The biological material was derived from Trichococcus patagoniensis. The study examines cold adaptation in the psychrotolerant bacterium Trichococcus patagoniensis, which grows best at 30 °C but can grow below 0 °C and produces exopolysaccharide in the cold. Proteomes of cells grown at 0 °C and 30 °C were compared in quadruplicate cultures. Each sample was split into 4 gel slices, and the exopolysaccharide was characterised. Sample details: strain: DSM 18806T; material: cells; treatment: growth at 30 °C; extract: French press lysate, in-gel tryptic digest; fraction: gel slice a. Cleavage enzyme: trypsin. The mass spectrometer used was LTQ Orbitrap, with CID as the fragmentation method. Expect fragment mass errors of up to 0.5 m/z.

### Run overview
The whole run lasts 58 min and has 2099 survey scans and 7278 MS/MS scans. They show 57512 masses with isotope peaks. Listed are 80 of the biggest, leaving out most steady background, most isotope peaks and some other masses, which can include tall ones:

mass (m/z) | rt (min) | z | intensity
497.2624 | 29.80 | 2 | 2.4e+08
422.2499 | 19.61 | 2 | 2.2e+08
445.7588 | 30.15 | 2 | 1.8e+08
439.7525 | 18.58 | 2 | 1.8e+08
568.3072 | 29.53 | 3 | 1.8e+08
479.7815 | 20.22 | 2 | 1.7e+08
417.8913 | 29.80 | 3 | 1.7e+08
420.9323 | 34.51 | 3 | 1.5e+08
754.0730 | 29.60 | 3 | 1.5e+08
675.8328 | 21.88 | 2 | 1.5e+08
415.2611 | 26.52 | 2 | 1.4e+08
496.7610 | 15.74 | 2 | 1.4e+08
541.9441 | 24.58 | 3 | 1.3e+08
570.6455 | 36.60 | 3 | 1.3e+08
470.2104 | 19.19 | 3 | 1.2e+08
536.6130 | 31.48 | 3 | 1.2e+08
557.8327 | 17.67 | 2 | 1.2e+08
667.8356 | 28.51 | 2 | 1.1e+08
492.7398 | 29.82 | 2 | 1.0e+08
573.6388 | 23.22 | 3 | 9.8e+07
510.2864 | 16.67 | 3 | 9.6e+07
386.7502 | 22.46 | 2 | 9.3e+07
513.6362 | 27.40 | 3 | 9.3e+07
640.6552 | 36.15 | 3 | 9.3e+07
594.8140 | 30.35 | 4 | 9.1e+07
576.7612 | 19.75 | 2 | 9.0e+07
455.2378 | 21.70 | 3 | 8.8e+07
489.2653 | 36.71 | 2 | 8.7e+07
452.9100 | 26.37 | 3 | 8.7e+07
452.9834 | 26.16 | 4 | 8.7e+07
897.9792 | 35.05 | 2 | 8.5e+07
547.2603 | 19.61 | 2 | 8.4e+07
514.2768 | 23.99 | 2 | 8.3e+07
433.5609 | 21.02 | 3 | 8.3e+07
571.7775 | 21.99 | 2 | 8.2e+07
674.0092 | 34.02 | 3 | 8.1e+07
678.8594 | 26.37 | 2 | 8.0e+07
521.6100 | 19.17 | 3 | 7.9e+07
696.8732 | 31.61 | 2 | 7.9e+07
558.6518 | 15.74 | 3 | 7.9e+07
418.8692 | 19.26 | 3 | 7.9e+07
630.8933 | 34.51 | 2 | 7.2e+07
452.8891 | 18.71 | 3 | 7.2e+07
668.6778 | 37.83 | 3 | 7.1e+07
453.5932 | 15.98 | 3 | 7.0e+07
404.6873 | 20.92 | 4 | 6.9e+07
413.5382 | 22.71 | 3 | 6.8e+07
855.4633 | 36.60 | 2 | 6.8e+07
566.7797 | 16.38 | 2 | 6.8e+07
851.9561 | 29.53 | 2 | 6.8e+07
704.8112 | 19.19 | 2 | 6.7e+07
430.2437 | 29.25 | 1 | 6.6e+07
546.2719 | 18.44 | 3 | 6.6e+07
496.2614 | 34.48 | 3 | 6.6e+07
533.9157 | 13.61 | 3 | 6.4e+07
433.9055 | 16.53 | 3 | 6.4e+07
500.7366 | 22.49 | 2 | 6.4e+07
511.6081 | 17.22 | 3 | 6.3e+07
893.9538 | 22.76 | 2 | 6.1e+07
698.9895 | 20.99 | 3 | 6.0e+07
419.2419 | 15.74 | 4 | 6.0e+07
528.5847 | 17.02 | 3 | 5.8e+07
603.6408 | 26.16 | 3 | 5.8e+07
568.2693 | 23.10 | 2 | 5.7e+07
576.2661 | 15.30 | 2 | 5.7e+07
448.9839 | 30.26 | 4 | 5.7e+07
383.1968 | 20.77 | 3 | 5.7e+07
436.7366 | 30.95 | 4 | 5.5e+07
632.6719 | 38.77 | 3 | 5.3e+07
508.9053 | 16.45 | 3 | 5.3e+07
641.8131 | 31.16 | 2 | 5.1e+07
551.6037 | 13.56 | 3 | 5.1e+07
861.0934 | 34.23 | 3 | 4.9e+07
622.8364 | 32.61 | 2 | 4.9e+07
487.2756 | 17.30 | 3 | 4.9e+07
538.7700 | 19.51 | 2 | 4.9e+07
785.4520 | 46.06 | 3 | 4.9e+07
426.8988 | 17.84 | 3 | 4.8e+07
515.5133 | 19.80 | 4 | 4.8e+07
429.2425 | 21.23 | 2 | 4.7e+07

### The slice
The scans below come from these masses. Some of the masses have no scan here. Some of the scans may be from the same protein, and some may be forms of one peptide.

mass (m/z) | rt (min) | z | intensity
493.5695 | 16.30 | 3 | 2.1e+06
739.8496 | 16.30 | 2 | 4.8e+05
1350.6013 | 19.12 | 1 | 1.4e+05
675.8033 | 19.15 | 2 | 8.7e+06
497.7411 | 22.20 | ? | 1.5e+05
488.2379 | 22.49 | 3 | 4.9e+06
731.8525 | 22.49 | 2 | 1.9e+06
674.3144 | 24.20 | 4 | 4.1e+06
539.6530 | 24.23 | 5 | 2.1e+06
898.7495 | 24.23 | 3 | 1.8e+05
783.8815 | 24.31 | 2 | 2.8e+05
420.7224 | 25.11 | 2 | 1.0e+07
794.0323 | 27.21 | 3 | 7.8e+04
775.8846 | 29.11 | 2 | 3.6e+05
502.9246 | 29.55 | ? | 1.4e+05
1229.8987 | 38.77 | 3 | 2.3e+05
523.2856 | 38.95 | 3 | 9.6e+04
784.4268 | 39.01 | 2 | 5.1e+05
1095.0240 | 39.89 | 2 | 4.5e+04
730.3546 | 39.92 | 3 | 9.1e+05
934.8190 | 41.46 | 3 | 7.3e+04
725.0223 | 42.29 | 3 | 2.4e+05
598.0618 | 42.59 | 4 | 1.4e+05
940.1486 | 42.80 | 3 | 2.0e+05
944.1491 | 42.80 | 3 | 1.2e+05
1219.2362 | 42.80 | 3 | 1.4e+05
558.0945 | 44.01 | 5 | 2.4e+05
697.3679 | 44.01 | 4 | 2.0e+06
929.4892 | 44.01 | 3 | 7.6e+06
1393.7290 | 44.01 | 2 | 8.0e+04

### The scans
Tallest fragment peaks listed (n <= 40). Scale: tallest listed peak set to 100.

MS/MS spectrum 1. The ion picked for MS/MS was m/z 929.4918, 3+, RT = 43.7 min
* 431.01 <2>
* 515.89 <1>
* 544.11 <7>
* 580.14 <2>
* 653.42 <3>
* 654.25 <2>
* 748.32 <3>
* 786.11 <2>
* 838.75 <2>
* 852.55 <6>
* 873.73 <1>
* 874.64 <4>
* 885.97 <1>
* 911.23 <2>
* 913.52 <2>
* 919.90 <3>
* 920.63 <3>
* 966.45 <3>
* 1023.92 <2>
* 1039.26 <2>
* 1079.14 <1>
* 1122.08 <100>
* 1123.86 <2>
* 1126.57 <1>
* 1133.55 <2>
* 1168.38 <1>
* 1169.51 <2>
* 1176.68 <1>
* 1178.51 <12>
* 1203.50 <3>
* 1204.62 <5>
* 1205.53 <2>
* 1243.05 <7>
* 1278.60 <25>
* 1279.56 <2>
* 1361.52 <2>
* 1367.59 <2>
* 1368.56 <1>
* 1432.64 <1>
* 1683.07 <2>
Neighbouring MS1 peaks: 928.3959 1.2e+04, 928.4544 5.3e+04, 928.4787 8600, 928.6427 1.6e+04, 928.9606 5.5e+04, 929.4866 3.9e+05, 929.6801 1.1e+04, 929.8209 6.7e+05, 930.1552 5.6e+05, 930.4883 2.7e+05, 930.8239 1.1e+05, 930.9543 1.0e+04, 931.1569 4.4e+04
Likeliest peptide: MVAELPVDALAEDAPVYYKPTAVPAR (confidence 90%)
Protein: Phosphoribosylformylglycinamidine synthase subunit PurL (purL, A0A2T5IIH5)
Interpreted peaks:
* 431.01 <2> b4
* 515.89 <1> ?
* 544.11 <7> b5
* 580.14 <2> ?
* 653.42 <3> ?
* 654.25 <2> ?
* 748.32 <3> y21^3
* 786.11 <2> y22^3
* 838.75 <2> y15^2
* 852.55 <6> ?
* 873.73 <1> ?
* 874.64 <4> y16^2
* 885.97 <1> ?
* 911.23 <2> ?
* 913.52 <2> ?
* 919.90 <3> ?
* 920.63 <3> ?
* 966.45 <3> y18^2
* 1023.92 <2> y19^2
* 1039.26 <2> ?
* 1079.14 <1> ?
* 1122.08 <100> y21^2
* 1123.86 <2> ?
* 1126.57 <1> ?
* 1133.55 <2> ?
* 1168.38 <1> ?
* 1169.51 <2> y22-H2O^2
* 1176.68 <1> ?
* 1178.51 <12> y22^2
* 1203.50 <3> ?
* 1204.62 <5> ?
* 1205.53 <2> ?
* 1243.05 <7> y23^2
* 1278.60 <25> y24^2
* 1279.56 <2> ?
* 1361.52 <2> ?
* 1367.59 <2> ?
* 1368.56 <1> ?
* 1432.64 <1> y13
* 1683.07 <2> ?

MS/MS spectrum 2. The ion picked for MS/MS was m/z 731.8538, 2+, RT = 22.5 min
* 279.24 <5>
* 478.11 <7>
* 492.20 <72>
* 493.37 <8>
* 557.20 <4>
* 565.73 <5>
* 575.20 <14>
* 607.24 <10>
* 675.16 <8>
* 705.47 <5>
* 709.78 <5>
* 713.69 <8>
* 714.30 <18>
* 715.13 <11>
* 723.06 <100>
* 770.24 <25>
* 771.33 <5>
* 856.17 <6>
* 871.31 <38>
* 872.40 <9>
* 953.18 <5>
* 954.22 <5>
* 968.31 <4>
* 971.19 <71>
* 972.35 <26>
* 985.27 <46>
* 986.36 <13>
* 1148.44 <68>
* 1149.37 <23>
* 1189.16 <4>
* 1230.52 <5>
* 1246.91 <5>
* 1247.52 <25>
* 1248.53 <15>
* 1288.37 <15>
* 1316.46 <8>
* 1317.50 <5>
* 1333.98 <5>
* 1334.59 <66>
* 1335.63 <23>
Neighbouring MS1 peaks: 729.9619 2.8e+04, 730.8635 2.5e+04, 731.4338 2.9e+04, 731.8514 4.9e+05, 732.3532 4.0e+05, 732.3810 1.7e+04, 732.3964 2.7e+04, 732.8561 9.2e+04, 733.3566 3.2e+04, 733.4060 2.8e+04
Likeliest peptide: KSVYNTYDSMVR (confidence 99%)
Protein: Phosphoribosylformylglycinamidine synthase subunit PurL (purL, A0A2T5IIH5)
Interpreted peaks:
* 279.24 <5> ?
* 478.11 <7> b4
* 492.20 <72> y4
* 493.37 <8> y4 iso1
* 557.20 <4> ?
* 565.73 <5> y9-H2O^2
* 575.20 <14> b5-NH3
* 607.24 <10> y5
* 675.16 <8> b6-H2O
* 705.47 <5> ?
* 709.78 <5> ?
* 713.69 <8> ?
* 714.30 <18> ?
* 715.13 <11> ?
* 723.06 <100> precursor-H2O^2
* 770.24 <25> y6
* 771.33 <5> y6 iso1
* 856.17 <6> ?
* 871.31 <38> y7
* 872.40 <9> y7 iso1
* 953.18 <5> ?
* 954.22 <5> ?
* 968.31 <4> y8-NH3
* 971.19 <71> b8
* 972.35 <26> b8 iso1
* 985.27 <46> y8
* 986.36 <13> y8 iso1
* 1148.44 <68> y9
* 1149.37 <23> y9 iso1
* 1189.16 <4> ?
* 1230.52 <5> y10-NH3
* 1246.91 <5> ?
* 1247.52 <25> y10
* 1248.53 <15> y10 iso1
* 1288.37 <15> b11
* 1316.46 <8> y11-H2O
* 1317.50 <5> ?
* 1333.98 <5> ?
* 1334.59 <66> y11
* 1335.63 <23> y11 iso1

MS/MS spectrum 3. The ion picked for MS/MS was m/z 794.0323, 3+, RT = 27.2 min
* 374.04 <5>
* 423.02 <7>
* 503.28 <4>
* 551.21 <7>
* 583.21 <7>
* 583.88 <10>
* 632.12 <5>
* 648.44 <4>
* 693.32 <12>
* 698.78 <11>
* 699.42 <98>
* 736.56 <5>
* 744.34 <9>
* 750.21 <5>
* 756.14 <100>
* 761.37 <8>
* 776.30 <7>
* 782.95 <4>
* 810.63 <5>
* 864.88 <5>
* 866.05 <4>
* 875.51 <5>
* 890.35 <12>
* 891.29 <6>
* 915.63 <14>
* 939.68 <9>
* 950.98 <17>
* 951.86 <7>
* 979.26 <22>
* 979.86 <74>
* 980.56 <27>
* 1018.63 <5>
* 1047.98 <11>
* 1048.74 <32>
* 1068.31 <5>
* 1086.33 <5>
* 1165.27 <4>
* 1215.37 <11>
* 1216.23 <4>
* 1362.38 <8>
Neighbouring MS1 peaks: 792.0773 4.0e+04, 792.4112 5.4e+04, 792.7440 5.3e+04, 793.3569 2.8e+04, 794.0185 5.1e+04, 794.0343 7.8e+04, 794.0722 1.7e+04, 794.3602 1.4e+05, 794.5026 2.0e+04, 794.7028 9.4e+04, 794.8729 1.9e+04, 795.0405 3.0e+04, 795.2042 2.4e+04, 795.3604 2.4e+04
Likeliest peptide: DGIHGATFASEEFKEEEEAQR (confidence 99%)
Protein: Phosphoribosylformylglycinamidine synthase subunit PurL (purL, A0A2T5IIH5)
Interpreted peaks:
* 374.04 <5> y3
* 423.02 <7> b4
* 503.28 <4> y4
* 551.21 <7> b6
* 583.21 <7> y9^2
* 583.88 <10> ?
* 632.12 <5> y5
* 648.44 <4> ?
* 693.32 <12> ?
* 698.78 <11> ?
* 699.42 <98> y18^3
* 736.56 <5> ?
* 744.34 <9> y6-NH3
* 750.21 <5> ?
* 756.14 <100> y12^2
* 761.37 <8> y6
* 776.30 <7> ?
* 782.95 <4> ?
* 810.63 <5> ?
* 864.88 <5> y14^2
* 866.05 <4> ?
* 875.51 <5> ?
* 890.35 <12> y7
* 891.29 <6> y7 iso1
* 915.63 <14> y15^2
* 939.68 <9> b17^2
* 950.98 <17> y16^2
* 951.86 <7> ?
* 979.26 <22> ?
* 979.86 <74> y17^2
* 980.56 <27> ?
* 1018.63 <5> ?
* 1047.98 <11> y18^2
* 1048.74 <32> ?
* 1068.31 <5> b11-H2O
* 1086.33 <5> b11
* 1165.27 <4> y9
* 1215.37 <11> b12
* 1216.23 <4> b12 iso1
* 1362.38 <8> b13

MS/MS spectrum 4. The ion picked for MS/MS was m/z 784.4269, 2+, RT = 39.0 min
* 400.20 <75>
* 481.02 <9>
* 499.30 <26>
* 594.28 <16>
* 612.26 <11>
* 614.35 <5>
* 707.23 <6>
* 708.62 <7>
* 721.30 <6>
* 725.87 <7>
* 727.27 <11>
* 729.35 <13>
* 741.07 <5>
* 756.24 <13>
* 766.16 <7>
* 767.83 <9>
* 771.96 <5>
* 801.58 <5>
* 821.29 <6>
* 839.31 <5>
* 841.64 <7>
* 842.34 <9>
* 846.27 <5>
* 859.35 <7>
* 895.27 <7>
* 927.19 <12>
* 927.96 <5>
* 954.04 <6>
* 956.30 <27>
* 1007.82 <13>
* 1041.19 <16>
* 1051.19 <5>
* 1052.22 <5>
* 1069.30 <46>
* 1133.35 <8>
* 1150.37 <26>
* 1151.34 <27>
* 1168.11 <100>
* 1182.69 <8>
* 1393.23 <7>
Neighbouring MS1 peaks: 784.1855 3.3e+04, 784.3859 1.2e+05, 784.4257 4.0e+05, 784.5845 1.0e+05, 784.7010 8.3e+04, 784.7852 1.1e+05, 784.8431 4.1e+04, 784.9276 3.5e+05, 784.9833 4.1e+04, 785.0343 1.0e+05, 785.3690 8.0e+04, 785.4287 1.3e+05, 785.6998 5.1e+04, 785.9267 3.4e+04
Likeliest peptide: AGSGLLLNLDDVPQR (confidence 99%)
Protein: Phosphoribosylformylglycinamidine synthase subunit PurL (purL, A0A2T5IIH5)
Interpreted peaks:
* 400.20 <75> y3
* 481.02 <9> b6-H2O or y4-H2O
* 499.30 <26> y4 or b6
* 594.28 <16> b7-H2O
* 612.26 <11> b7
* 614.35 <5> y5
* 707.23 <6> ?
* 708.62 <7> ?
* 721.30 <6> ?
* 725.87 <7> ?
* 727.27 <11> ?
* 729.35 <13> y6
* 741.07 <5> ?
* 756.24 <13> ?
* 766.16 <7> ?
* 767.83 <9> ?
* 771.96 <5> ?
* 801.58 <5> ?
* 821.29 <6> b9-H2O
* 839.31 <5> b9
* 841.64 <7> ?
* 842.34 <9> y7
* 846.27 <5> ?
* 859.35 <7> ?
* 895.27 <7> ?
* 927.19 <12> ?
* 927.96 <5> ?
* 954.04 <6> ?
* 956.30 <27> y8
* 1007.82 <13> ?
* 1041.19 <16> ?
* 1051.19 <5> ?
* 1052.22 <5> ?
* 1069.30 <46> y9
* 1133.35 <8> ?
* 1150.37 <26> b12-H2O
* 1151.34 <27> b12-NH3
* 1168.11 <100> ?
* 1182.69 <8> y10
* 1393.23 <7> ?

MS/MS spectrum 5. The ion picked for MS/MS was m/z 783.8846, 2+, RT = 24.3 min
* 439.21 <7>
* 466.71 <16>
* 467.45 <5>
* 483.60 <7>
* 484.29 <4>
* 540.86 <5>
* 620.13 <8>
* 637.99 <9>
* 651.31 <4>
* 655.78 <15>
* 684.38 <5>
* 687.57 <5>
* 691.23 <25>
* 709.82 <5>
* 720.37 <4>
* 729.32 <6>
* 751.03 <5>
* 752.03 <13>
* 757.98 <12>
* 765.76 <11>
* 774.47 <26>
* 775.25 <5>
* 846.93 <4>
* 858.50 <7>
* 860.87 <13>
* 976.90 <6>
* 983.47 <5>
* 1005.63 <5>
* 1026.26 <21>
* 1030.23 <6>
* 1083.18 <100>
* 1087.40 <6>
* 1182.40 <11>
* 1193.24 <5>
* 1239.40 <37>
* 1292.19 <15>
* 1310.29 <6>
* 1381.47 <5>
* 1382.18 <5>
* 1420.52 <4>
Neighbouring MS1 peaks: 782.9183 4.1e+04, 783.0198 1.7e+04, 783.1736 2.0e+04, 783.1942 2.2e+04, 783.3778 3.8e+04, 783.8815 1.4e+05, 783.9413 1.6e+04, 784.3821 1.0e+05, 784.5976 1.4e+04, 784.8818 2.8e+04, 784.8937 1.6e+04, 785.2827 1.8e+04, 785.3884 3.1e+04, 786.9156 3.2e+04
Likeliest peptide: GQAAGVGNS(fo)IM(ox)YVGAK (confidence 85%)
Protein: Phosphoribosylformylglycinamidine synthase subunit PurL (purL, A0A2T5IIH5)
Interpreted peaks:
* 439.21 <7> ?
* 466.71 <16> ?
* 467.45 <5> ?
* 483.60 <7> ?
* 484.29 <4> b6
* 540.86 <5> ?
* 620.13 <8> y12^2
* 637.99 <9> b8-NH3
* 651.31 <4> ?
* 655.78 <15> y13^2
* 684.38 <5> y6
* 687.57 <5> ?
* 691.23 <25> y14^2
* 709.82 <5> ?
* 720.37 <4> ?
* 729.32 <6> ?
* 751.03 <5> ?
* 752.03 <13> b9-H2O
* 757.98 <12> ?
* 765.76 <11> ?
* 774.47 <26> precursor-H2O^2
* 775.25 <5> ?
* 846.93 <4> ?
* 858.50 <7> ?
* 860.87 <13> ?
* 976.90 <6> ?
* 983.47 <5> ?
* 1005.63 <5> ?
* 1026.26 <21> y9
* 1030.23 <6> b11
* 1083.18 <100> y10
* 1087.40 <6> ?
* 1182.40 <11> y11
* 1193.24 <5> b12
* 1239.40 <37> y12
* 1292.19 <15> b13
* 1310.29 <6> y13
* 1381.47 <5> y14
* 1382.18 <5> ?
* 1420.52 <4> b15

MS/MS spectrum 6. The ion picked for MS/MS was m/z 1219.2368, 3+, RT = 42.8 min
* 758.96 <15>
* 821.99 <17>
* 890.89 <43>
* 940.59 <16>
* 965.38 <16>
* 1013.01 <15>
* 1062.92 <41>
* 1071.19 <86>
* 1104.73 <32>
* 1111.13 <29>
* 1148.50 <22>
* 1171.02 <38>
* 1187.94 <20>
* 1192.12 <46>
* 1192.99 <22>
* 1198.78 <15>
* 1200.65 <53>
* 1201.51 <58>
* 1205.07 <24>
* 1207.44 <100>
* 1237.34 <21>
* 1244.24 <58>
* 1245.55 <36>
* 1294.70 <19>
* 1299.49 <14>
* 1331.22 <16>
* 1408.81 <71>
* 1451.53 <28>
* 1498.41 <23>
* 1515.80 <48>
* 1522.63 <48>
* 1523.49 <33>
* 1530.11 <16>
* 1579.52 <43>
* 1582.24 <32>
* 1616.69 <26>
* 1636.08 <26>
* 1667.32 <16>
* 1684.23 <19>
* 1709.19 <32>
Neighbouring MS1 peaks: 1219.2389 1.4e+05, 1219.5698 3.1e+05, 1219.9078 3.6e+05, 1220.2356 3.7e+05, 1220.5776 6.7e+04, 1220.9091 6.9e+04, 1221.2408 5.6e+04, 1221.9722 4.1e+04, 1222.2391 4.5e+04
Likeliest peptide: AGSGLLLNLDDVPQRETEMTPYEMM(ox)LSESQER (confidence 65%); else AGSGLLLNLDDVPQRETEMTPYEM(ox)MLSESQER (confidence 20%)
Protein: Phosphoribosylformylglycinamidine synthase subunit PurL (purL, A0A2T5IIH5)
Interpreted peaks under the best match:
* 758.96 <15> ?
* 821.99 <17> ?
* 890.89 <43> b17^2
* 940.59 <16> ?
* 965.38 <16> ?
* 1013.01 <15> ?
* 1062.92 <41> ?
* 1071.19 <86> b20^2
* 1104.73 <32> ?
* 1111.13 <29> ?
* 1148.50 <22> ?
* 1171.02 <38> ?
* 1187.94 <20> ?
* 1192.12 <46> b22-H2O^2
* 1192.99 <22> ?
* 1198.78 <15> ?
* 1200.65 <53> ?
* 1201.51 <58> b22^2
* 1205.07 <24> ?
* 1207.44 <100> ?
* 1237.34 <21> ?
* 1244.24 <58> ?
* 1245.55 <36> ?
* 1294.70 <19> ?
* 1299.49 <14> ?
* 1331.22 <16> b24^2
* 1408.81 <71> y23^2
* 1451.53 <28> ?
* 1498.41 <23> ?
* 1515.80 <48> y12
* 1522.63 <48> y25^2
* 1523.49 <33> ?
* 1530.11 <16> ?
* 1579.52 <43> y26^2
* 1582.24 <32> ?
* 1616.69 <26> y13
* 1636.08 <26> y27^2
* 1667.32 <16> ?
* 1684.23 <19> ?
* 1709.19 <32> ?

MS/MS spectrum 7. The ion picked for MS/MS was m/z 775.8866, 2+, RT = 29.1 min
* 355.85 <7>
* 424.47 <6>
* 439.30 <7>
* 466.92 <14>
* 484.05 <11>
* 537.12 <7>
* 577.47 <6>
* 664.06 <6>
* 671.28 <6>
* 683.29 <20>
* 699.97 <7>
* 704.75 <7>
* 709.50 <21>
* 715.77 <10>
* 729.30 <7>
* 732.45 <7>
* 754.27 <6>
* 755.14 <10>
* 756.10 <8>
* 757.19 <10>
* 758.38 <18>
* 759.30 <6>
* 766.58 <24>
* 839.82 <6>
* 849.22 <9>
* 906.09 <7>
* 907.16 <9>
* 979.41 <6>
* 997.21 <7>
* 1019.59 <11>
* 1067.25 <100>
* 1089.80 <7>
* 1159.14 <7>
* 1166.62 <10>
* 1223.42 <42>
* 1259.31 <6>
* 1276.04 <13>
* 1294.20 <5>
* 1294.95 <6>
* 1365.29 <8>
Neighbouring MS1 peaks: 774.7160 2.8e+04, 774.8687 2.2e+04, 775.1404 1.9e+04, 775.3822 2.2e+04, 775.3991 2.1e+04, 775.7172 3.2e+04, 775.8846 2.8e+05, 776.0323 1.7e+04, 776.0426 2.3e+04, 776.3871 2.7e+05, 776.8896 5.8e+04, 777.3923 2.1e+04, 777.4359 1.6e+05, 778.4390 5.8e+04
Likeliest peptide: GQAAGVGNS(fo)IMYVGAK (confidence 35%)
Protein: Phosphoribosylformylglycinamidine synthase subunit PurL (purL, A0A2T5IIH5), if the peptide is right
Interpreted peaks:
* 355.85 <7> ?
* 424.47 <6> ?
* 439.30 <7> ?
* 466.92 <14> b6-NH3
* 484.05 <11> b6
* 537.12 <7> y5
* 577.47 <6> ?
* 664.06 <6> ?
* 671.28 <6> ?
* 683.29 <20> y14^2
* 699.97 <7> ?
* 704.75 <7> ?
* 709.50 <21> ?
* 715.77 <10> ?
* 729.30 <7> ?
* 732.45 <7> ?
* 754.27 <6> ?
* 755.14 <10> ?
* 756.10 <8> ?
* 757.19 <10> ?
* 758.38 <18> ?
* 759.30 <6> ?
* 766.58 <24> precursor-H2O^2
* 839.82 <6> ?
* 849.22 <9> ?
* 906.09 <7> ?
* 907.16 <9> ?
* 979.41 <6> ?
* 997.21 <7> b11-NH3
* 1019.59 <11> ?
* 1067.25 <100> y10
* 1089.80 <7> ?
* 1159.14 <7> ?
* 1166.62 <10> y11
* 1223.42 <42> y12
* 1259.31 <6> b13-NH3
* 1276.04 <13> ?
* 1294.20 <5> ?
* 1294.95 <6> ?
* 1365.29 <8> y14

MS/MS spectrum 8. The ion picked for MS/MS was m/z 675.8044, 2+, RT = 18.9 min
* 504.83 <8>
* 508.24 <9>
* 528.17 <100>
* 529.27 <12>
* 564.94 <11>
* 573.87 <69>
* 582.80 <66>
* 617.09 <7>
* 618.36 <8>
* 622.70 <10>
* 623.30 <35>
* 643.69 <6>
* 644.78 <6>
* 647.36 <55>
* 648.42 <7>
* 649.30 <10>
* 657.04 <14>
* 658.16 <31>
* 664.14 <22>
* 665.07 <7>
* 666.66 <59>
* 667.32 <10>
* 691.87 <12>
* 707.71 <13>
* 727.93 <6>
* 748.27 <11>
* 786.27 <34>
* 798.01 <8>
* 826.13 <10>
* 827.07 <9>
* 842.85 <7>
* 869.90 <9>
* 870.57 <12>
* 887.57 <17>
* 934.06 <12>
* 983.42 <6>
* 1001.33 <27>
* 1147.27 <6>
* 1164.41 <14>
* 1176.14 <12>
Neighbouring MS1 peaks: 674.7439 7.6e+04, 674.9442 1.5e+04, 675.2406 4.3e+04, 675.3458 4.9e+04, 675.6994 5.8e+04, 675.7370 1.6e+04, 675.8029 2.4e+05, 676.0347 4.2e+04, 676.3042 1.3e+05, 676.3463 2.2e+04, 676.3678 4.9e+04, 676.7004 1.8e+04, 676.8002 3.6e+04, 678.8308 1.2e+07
Likeliest peptide: SVYNTYDSM(ox)VR (confidence 99%)
Protein: Phosphoribosylformylglycinamidine synthase subunit PurL (purL, A0A2T5IIH5)
Interpreted peaks:
* 504.83 <8> ?
* 508.24 <9> y4
* 528.17 <100> ?
* 529.27 <12> ?
* 564.94 <11> b5
* 573.87 <69> ?
* 582.80 <66> y9^2
* 617.09 <7> ?
* 618.36 <8> ?
* 622.70 <10> ?
* 623.30 <35> y5
* 643.69 <6> ?
* 644.78 <6> ?
* 647.36 <55> ?
* 648.42 <7> ?
* 649.30 <10> ?
* 657.04 <14> ?
* 658.16 <31> ?
* 664.14 <22> ?
* 665.07 <7> ?
* 666.66 <59> precursor-H2O^2
* 667.32 <10> ?
* 691.87 <12> ?
* 707.71 <13> ?
* 727.93 <6> ?
* 748.27 <11> ?
* 786.27 <34> y6
* 798.01 <8> ?
* 826.13 <10> b7-NH3
* 827.07 <9> ?
* 842.85 <7> ?
* 869.90 <9> ?
* 870.57 <12> ?
* 887.57 <17> ?
* 934.06 <12> ?
* 983.42 <6> y8-H2O
* 1001.33 <27> y8
* 1147.27 <6> y9-NH3
* 1164.41 <14> y9
* 1176.14 <12> ?

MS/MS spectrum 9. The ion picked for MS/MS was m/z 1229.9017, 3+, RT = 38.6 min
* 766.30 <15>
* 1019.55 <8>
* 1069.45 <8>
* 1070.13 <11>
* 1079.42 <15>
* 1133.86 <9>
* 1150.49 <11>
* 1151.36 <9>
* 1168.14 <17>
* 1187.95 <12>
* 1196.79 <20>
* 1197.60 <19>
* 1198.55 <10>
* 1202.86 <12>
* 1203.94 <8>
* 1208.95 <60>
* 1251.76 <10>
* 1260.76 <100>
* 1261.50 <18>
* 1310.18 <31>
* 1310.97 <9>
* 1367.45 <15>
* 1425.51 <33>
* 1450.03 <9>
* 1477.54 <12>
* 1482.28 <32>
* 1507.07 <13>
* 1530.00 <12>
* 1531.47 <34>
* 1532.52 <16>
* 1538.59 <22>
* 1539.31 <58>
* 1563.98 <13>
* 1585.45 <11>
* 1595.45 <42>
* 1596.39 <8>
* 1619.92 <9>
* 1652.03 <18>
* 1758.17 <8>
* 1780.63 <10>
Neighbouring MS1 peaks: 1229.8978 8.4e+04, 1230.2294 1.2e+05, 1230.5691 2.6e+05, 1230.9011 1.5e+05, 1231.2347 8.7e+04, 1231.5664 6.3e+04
Likeliest peptide: AGSGLLLNLDDVPQRETEM(ox)TPYEM(diox)MLSESQER (confidence 20%); else AGSGLLLNLDDVPQRETEM(ox)TPYEMM(diox)LSESQER (confidence 20%)
Protein: Phosphoribosylformylglycinamidine synthase subunit PurL (purL, A0A2T5IIH5), if the peptide is right
Interpreted peaks under the best match:
* 766.30 <15> ?
* 1019.55 <8> b19-H2O^2
* 1069.45 <8> b11
* 1070.13 <11> y17^2 or b20-H2O^2
* 1079.42 <15> b20^2
* 1133.86 <9> ?
* 1150.49 <11> b12-H2O
* 1151.36 <9> b12-H2O iso1
* 1168.14 <17> ?
* 1187.95 <12> ?
* 1196.79 <20> ?
* 1197.60 <19> ?
* 1198.55 <10> ?
* 1202.86 <12> ?
* 1203.94 <8> ?
* 1208.95 <60> b22^2
* 1251.76 <10> y20-H2O^2
* 1260.76 <100> y20^2
* 1261.50 <18> ?
* 1310.18 <31> y21^2
* 1310.97 <9> ?
* 1367.45 <15> y22^2
* 1425.51 <33> y23^2
* 1450.03 <9> ?
* 1477.54 <12> b26^2
* 1482.28 <32> ?
* 1507.07 <13> ?
* 1530.00 <12> ?
* 1531.47 <34> y12
* 1532.52 <16> y12 iso1
* 1538.59 <22> y25^2
* 1539.31 <58> ?
* 1563.98 <13> ?
* 1585.45 <11> b28^2
* 1595.45 <42> y26^2
* 1596.39 <8> ?
* 1619.92 <9> b29-H2O^2
* 1652.03 <18> y27^2
* 1758.17 <8> ?
* 1780.63 <10> y30^2

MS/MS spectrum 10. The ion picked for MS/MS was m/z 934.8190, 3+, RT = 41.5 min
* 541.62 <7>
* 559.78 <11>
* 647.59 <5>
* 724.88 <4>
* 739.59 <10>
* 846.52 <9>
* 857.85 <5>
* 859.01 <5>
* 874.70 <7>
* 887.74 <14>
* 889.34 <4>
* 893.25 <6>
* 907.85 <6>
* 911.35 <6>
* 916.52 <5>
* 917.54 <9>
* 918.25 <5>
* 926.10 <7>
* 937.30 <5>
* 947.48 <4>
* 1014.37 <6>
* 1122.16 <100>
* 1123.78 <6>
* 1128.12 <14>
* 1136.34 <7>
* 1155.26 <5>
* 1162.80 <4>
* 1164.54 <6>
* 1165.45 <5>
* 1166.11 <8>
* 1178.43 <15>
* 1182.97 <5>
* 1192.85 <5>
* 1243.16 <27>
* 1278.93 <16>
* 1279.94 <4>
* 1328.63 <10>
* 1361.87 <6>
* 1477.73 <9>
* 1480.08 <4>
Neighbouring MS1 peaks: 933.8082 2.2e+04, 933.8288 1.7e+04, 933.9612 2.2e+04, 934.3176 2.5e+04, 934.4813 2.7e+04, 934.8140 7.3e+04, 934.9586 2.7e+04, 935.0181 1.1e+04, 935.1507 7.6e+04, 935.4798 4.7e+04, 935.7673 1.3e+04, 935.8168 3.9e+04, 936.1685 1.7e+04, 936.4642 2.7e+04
Relative to scan 1, the neutral mass is about 15.98 Da heavier. The peaks in common include that scan's y16^2, y21^2, y22^2 and y23^2.
Likeliest peptide: M(ox)VAELPVDALAEDAPVYYKPTAVPAR (confidence 90%)
Protein: Phosphoribosylformylglycinamidine synthase subunit PurL (purL, A0A2T5IIH5)
Interpreted peaks:
* 541.62 <7> ?
* 559.78 <11> y15^3
* 647.59 <5> ?
* 724.88 <4> ?
* 739.59 <10> ?
* 846.52 <9> ?
* 857.85 <5> ?
* 859.01 <5> ?
* 874.70 <7> y16^2
* 887.74 <14> ?
* 889.34 <4> ?
* 893.25 <6> ?
* 907.85 <6> ?
* 911.35 <6> ?
* 916.52 <5> ?
* 917.54 <9> ?
* 918.25 <5> ?
* 926.10 <7> ?
* 937.30 <5> ?
* 947.48 <4> ?
* 1014.37 <6> ?
* 1122.16 <100> y21^2
* 1123.78 <6> ?
* 1128.12 <14> ?
* 1136.34 <7> ?
* 1155.26 <5> ?
* 1162.80 <4> ?
* 1164.54 <6> ?
* 1165.45 <5> ?
* 1166.11 <8> ?
* 1178.43 <15> y22^2
* 1182.97 <5> ?
* 1192.85 <5> ?
* 1243.16 <27> y23^2
* 1278.93 <16> y24^2 or b24^2
* 1279.94 <4> ?
* 1328.63 <10> y25^2
* 1361.87 <6> y12
* 1477.73 <9> ?
* 1480.08 <4> ?

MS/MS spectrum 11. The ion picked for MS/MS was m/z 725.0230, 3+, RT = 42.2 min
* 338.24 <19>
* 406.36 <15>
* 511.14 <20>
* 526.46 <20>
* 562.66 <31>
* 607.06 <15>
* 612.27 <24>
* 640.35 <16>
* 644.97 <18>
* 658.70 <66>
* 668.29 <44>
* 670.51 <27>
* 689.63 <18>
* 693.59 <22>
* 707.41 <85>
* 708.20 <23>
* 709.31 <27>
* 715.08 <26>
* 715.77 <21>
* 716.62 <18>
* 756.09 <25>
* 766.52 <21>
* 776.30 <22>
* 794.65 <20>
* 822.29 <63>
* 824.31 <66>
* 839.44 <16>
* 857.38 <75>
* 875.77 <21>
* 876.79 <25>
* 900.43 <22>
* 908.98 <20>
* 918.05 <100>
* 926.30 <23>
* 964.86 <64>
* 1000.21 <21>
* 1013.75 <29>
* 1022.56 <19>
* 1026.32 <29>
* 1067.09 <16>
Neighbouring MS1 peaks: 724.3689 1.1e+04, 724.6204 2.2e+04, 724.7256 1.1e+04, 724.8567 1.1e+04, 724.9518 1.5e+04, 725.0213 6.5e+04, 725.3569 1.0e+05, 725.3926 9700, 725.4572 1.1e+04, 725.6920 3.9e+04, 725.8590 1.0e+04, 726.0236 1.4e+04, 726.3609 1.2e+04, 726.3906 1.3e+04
Likeliest peptide: KYELDAVVIGEVTDDGMYR (confidence 99%)
Protein: Phosphoribosylformylglycinamidine synthase subunit PurL (purL, A0A2T5IIH5)
Interpreted peaks:
* 338.24 <19> y2
* 406.36 <15> ?
* 511.14 <20> ?
* 526.46 <20> ?
* 562.66 <31> ?
* 607.06 <15> ?
* 612.27 <24> ?
* 640.35 <16> ?
* 644.97 <18> ?
* 658.70 <66> b12^2
* 668.29 <44> ?
* 670.51 <27> ?
* 689.63 <18> ?
* 693.59 <22> ?
* 707.41 <85> ?
* 708.20 <23> ?
* 709.31 <27> b13^2
* 715.08 <26> ?
* 715.77 <21> ?
* 716.62 <18> ?
* 756.09 <25> y6
* 766.52 <21> ?
* 776.30 <22> ?
* 794.65 <20> ?
* 822.29 <63> ?
* 824.31 <66> b15^2
* 839.44 <16> ?
* 857.38 <75> y7
* 875.77 <21> ?
* 876.79 <25> y16^2
* 900.43 <22> b8-H2O
* 908.98 <20> ?
* 918.05 <100> b17^2 or b8
* 926.30 <23> ?
* 964.86 <64> ?
* 1000.21 <21> b18^2
* 1013.75 <29> ?
* 1022.56 <19> ?
* 1026.32 <29> ?
* 1067.09 <16> ?

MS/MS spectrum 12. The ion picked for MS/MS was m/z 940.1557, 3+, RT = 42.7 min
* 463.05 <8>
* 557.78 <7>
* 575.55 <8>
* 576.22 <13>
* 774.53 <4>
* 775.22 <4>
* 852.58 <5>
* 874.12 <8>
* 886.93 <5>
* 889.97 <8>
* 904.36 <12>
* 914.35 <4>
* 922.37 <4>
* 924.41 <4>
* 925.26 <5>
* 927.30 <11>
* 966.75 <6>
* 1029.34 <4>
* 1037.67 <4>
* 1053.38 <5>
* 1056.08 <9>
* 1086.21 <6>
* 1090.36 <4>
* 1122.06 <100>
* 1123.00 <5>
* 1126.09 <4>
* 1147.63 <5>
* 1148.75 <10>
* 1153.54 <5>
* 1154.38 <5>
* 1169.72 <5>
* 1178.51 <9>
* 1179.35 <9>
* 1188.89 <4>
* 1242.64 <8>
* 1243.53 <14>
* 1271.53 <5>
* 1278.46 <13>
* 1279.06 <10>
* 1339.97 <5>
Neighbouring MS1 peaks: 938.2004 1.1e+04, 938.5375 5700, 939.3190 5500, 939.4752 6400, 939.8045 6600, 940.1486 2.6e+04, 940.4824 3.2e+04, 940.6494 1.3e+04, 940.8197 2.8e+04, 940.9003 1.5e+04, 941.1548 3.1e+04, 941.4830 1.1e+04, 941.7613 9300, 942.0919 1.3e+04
Likeliest peptide: M(diox)VAELPVDALAEDAPVYYKPTAVPAR (confidence 40%)
Protein: Phosphoribosylformylglycinamidine synthase subunit PurL (purL, A0A2T5IIH5), if the peptide is right
Interpreted peaks:
* 463.05 <8> b4
* 557.78 <7> ?
* 575.55 <8> ?
* 576.22 <13> b5
* 774.53 <4> y14^2
* 775.22 <4> ?
* 852.58 <5> ?
* 874.12 <8> ?
* 886.93 <5> ?
* 889.97 <8> ?
* 904.36 <12> ?
* 914.35 <4> ?
* 922.37 <4> ?
* 924.41 <4> ?
* 925.26 <5> ?
* 927.30 <11> ?
* 966.75 <6> y18^2
* 1029.34 <4> ?
* 1037.67 <4> ?
* 1053.38 <5> b10-H2O
* 1056.08 <9> ?
* 1086.21 <6> ?
* 1090.36 <4> ?
* 1122.06 <100> y21^2
* 1123.00 <5> ?
* 1126.09 <4> ?
* 1147.63 <5> y10-H2O
* 1148.75 <10> ?
* 1153.54 <5> b21^2
* 1154.38 <5> ?
* 1169.72 <5> y22-H2O^2
* 1178.51 <9> y22^2
* 1179.35 <9> ?
* 1188.89 <4> ?
* 1242.64 <8> ?
* 1243.53 <14> y23^2 or a12
* 1271.53 <5> b12
* 1278.46 <13> ?
* 1279.06 <10> y24^2
* 1339.97 <5> ?

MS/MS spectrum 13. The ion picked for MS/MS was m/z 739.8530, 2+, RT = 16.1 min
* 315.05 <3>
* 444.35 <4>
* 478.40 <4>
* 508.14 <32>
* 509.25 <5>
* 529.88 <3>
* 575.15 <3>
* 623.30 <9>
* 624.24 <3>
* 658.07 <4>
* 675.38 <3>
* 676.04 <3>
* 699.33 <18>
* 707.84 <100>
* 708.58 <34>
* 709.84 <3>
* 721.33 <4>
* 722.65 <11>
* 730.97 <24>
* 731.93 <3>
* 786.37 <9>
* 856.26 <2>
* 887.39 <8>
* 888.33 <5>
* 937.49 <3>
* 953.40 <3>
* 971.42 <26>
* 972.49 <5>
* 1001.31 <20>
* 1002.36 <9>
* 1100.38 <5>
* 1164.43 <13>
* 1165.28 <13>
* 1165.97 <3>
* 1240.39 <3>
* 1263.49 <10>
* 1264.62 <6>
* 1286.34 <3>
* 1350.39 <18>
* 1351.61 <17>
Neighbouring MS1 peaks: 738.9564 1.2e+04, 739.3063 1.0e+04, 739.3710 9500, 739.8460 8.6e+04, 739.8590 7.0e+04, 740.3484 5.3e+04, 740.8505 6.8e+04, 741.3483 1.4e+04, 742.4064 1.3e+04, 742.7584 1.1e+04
Against scan 2, the neutral mass is about 16.00 Da heavier. Shared peaks include that scan's b4 and b8. Shifted by that mass: scan 2's y4 to 508.14, y5 to 623.30, y6 to 786.37, y7 to 887.39, y8 to 1001.31.
Likeliest peptide: KSVYNTYDSM(ox)VR (confidence 99%)
Protein: Phosphoribosylformylglycinamidine synthase subunit PurL (purL, A0A2T5IIH5)
Interpreted peaks:
* 315.05 <3> b3
* 444.35 <4> y7^2
* 478.40 <4> b4
* 508.14 <32> y4
* 509.25 <5> y4 iso1
* 529.88 <3> ?
* 575.15 <3> b5-NH3
* 623.30 <9> y5
* 624.24 <3> y5 iso1
* 658.07 <4> ?
* 675.38 <3> b6-H2O
* 676.04 <3> ?
* 699.33 <18> ?
* 707.84 <100> ?
* 708.58 <34> ?
* 709.84 <3> ?
* 721.33 <4> ?
* 722.65 <11> ?
* 730.97 <24> precursor-H2O^2
* 731.93 <3> ?
* 786.37 <9> y6
* 856.26 <2> b7
* 887.39 <8> y7
* 888.33 <5> y7 iso1
* 937.49 <3> ?
* 953.40 <3> b8-H2O
* 971.42 <26> b8
* 972.49 <5> b8 iso1
* 1001.31 <20> y8
* 1002.36 <9> y8 iso1
* 1100.38 <5> ?
* 1164.43 <13> y9
* 1165.28 <13> ?
* 1165.97 <3> ?
* 1240.39 <3> ?
* 1263.49 <10> y10
* 1264.62 <6> y10 iso1
* 1286.34 <3> b11-H2O
* 1350.39 <18> y11
* 1351.61 <17> ?

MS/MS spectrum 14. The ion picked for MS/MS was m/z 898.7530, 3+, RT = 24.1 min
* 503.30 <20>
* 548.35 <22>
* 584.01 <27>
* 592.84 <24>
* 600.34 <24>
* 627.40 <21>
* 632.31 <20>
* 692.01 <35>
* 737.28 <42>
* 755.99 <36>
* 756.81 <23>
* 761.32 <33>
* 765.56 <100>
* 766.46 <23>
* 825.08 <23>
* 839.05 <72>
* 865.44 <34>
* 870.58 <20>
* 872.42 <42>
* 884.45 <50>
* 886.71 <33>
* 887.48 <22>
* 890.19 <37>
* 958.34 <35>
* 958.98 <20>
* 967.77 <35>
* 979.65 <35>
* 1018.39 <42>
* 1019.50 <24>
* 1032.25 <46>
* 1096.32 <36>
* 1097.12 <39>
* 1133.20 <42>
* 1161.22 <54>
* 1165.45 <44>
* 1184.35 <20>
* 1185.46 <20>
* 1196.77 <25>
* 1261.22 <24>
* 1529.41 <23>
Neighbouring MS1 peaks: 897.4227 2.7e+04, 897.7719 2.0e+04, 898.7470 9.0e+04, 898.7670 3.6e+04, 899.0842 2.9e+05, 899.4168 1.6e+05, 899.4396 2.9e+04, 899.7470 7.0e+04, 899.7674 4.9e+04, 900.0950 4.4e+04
Against scan 3, the neutral mass is about 314.16 Da heavier. Recurring here: scan 3's y4, y5, y6, y7, y9, y12^2 and y17^2. Shifted by that mass, divided by the ion's charge: that scan's b4 to 737.28 (b7 here), b12 to 1529.41 (b15 here), b17^2 to 1096.32 (b20^2 here).
Likeliest peptide: TGRDGIHGATFASEEFKEEEEAQR (confidence 99%)
Protein: Phosphoribosylformylglycinamidine synthase subunit PurL (purL, A0A2T5IIH5)
Interpreted peaks:
* 503.30 <20> y4
* 548.35 <22> b11-H2O^2
* 584.01 <27> b12-H2O^2
* 592.84 <24> b12^2
* 600.34 <24> b6
* 627.40 <21> b13-H2O^2
* 632.31 <20> y5
* 692.01 <35> ?
* 737.28 <42> b7
* 755.99 <36> y12^2
* 756.81 <23> ?
* 761.32 <33> y6
* 765.56 <100> b15^2
* 766.46 <23> ?
* 825.08 <23> ?
* 839.05 <72> b16^2
* 865.44 <34> ?
* 870.58 <20> ?
* 872.42 <42> ?
* 884.45 <50> ?
* 886.71 <33> ?
* 887.48 <22> ?
* 890.19 <37> y7
* 958.34 <35> ?
* 958.98 <20> ?
* 967.77 <35> b18^2
* 979.65 <35> y17^2
* 1018.39 <42> y8
* 1019.50 <24> y8 iso1
* 1032.25 <46> b19^2
* 1096.32 <36> b20^2
* 1097.12 <39> ?
* 1133.20 <42> y20^2
* 1161.22 <54> b21^2
* 1165.45 <44> y9
* 1184.35 <20> b12
* 1185.46 <20> ?
* 1196.77 <25> b22^2
* 1261.22 <24> ?
* 1529.41 <23> b15

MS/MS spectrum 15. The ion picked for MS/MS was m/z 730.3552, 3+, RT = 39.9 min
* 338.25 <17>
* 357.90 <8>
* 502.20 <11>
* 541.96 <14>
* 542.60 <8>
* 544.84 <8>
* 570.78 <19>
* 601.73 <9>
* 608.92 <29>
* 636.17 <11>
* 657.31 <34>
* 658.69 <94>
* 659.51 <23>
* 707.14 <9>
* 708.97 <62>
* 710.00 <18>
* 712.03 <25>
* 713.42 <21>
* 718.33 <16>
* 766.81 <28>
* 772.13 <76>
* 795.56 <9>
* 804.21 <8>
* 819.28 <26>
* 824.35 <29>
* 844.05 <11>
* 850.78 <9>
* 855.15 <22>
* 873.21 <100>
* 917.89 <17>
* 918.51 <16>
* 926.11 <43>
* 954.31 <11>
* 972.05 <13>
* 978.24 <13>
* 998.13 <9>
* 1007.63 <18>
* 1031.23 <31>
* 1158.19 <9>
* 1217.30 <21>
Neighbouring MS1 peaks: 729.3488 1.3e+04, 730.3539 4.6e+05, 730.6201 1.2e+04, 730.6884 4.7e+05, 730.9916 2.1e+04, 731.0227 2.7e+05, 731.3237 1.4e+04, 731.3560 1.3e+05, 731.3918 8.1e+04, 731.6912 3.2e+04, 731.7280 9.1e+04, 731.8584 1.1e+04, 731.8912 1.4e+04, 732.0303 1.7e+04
Against scan 11, the neutral mass is about 16.00 Da heavier. Recurring here: scan 11's b12^2, b13^2, b15^2 and y2. Moved by the same mass: scan 11's y6 to 772.13, y7 to 873.21.
Likeliest peptide: KYELDAVVIGEVTDDGM(ox)YR (confidence 99%)
Protein: Phosphoribosylformylglycinamidine synthase subunit PurL (purL, A0A2T5IIH5)
Interpreted peaks:
* 338.25 <17> y2
* 357.90 <8> ?
* 502.20 <11> ?
* 541.96 <14> y4
* 542.60 <8> ?
* 544.84 <8> b10^2
* 570.78 <19> y10-H2O^2
* 601.73 <9> ?
* 608.92 <29> ?
* 636.17 <11> y11^2
* 657.31 <34> y5
* 658.69 <94> b12^2
* 659.51 <23> ?
* 707.14 <9> ?
* 708.97 <62> b13^2
* 710.00 <18> ?
* 712.03 <25> ?
* 713.42 <21> ?
* 718.33 <16> ?
* 766.81 <28> b14^2
* 772.13 <76> y6
* 795.56 <9> ?
* 804.21 <8> ?
* 819.28 <26> b7
* 824.35 <29> b15^2
* 844.05 <11> b16-H2O^2
* 850.78 <9> ?
* 855.15 <22> y7-H2O
* 873.21 <100> y7
* 917.89 <17> ?
* 918.51 <16> b8
* 926.11 <43> b17^2
* 954.31 <11> y8-H2O
* 972.05 <13> y8
* 978.24 <13> ?
* 998.13 <9> ?
* 1007.63 <18> ?
* 1031.23 <31> y18^2
* 1158.19 <9> y10
* 1217.30 <21> ?

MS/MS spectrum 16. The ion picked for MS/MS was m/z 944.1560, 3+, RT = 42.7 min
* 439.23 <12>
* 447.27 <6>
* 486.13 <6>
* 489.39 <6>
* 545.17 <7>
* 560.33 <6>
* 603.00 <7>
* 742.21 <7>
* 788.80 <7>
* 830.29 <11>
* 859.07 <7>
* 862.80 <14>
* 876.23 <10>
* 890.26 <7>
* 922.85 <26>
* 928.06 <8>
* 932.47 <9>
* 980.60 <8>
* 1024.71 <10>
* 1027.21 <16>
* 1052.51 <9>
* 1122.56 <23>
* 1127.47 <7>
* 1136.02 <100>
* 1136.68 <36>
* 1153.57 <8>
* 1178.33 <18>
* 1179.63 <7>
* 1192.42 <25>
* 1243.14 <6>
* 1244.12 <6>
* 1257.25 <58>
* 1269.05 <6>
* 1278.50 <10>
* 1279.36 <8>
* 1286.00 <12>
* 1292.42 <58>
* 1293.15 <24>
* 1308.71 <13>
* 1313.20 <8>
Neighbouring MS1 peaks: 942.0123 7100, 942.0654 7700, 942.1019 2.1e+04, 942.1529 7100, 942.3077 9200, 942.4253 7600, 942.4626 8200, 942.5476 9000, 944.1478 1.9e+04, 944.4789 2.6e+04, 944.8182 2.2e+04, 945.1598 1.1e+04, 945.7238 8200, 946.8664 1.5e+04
Likeliest peptide: no peptide assigned

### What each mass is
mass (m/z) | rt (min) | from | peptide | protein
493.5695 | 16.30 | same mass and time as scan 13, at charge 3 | KSVYNTYDSM(ox)VR | purL
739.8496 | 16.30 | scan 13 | KSVYNTYDSM(ox)VR | purL
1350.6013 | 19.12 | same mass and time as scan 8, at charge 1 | SVYNTYDSM(ox)VR | purL
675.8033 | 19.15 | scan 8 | SVYNTYDSM(ox)VR | purL
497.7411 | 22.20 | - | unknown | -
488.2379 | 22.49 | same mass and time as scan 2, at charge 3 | KSVYNTYDSMVR | purL
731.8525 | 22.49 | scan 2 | KSVYNTYDSMVR | purL
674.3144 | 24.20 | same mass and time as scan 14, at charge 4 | TGRDGIHGATFASEEFKEEEEAQR | purL
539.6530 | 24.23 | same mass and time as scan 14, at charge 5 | TGRDGIHGATFASEEFKEEEEAQR | purL
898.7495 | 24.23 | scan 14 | TGRDGIHGATFASEEFKEEEEAQR | purL
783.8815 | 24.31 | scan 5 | GQAAGVGNS(fo)IM(ox)YVGAK | purL
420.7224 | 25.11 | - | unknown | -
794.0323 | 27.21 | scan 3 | DGIHGATFASEEFKEEEEAQR | purL
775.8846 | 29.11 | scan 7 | GQAAGVGNS(fo)IMYVGAK (only a guess) | purL, if the peptide is right
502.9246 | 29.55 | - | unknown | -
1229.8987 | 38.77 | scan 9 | AGSGLLLNLDDVPQRETEM(ox)TPYEM(diox)MLSESQER (only a guess) | purL, if the peptide is right
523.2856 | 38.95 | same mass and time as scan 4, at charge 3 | AGSGLLLNLDDVPQR | purL
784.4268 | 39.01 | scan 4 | AGSGLLLNLDDVPQR | purL
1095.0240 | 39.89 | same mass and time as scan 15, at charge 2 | KYELDAVVIGEVTDDGM(ox)YR | purL
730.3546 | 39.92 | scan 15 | KYELDAVVIGEVTDDGM(ox)YR | purL
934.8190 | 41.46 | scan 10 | M(ox)VAELPVDALAEDAPVYYKPTAVPAR | purL
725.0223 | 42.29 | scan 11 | KYELDAVVIGEVTDDGMYR | purL
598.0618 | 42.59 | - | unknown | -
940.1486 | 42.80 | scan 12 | M(diox)VAELPVDALAEDAPVYYKPTAVPAR (only a guess) | purL, if the peptide is right
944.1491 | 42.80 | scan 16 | unknown | -
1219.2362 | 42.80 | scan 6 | AGSGLLLNLDDVPQRETEMTPYEMM(ox)LSESQER (site uncertain) | purL
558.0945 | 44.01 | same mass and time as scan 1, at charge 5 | MVAELPVDALAEDAPVYYKPTAVPAR | purL
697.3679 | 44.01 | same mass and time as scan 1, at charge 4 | MVAELPVDALAEDAPVYYKPTAVPAR | purL
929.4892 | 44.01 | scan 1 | MVAELPVDALAEDAPVYYKPTAVPAR | purL
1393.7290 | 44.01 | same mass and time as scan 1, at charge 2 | MVAELPVDALAEDAPVYYKPTAVPAR | purL

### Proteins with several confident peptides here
- Scans 1, 2, 3, 4, 5, 6, 8, 10, 11, 13, 14 and 15: 9 peptides of Phosphoribosylformylglycinamidine synthase subunit PurL (purL, A0A2T5IIH5). These scans cover residues 202-241, 292-323, 342-360, 367-392 and 426-437 of its 742 residues. Scans 7, 9 and 12 may belong here too.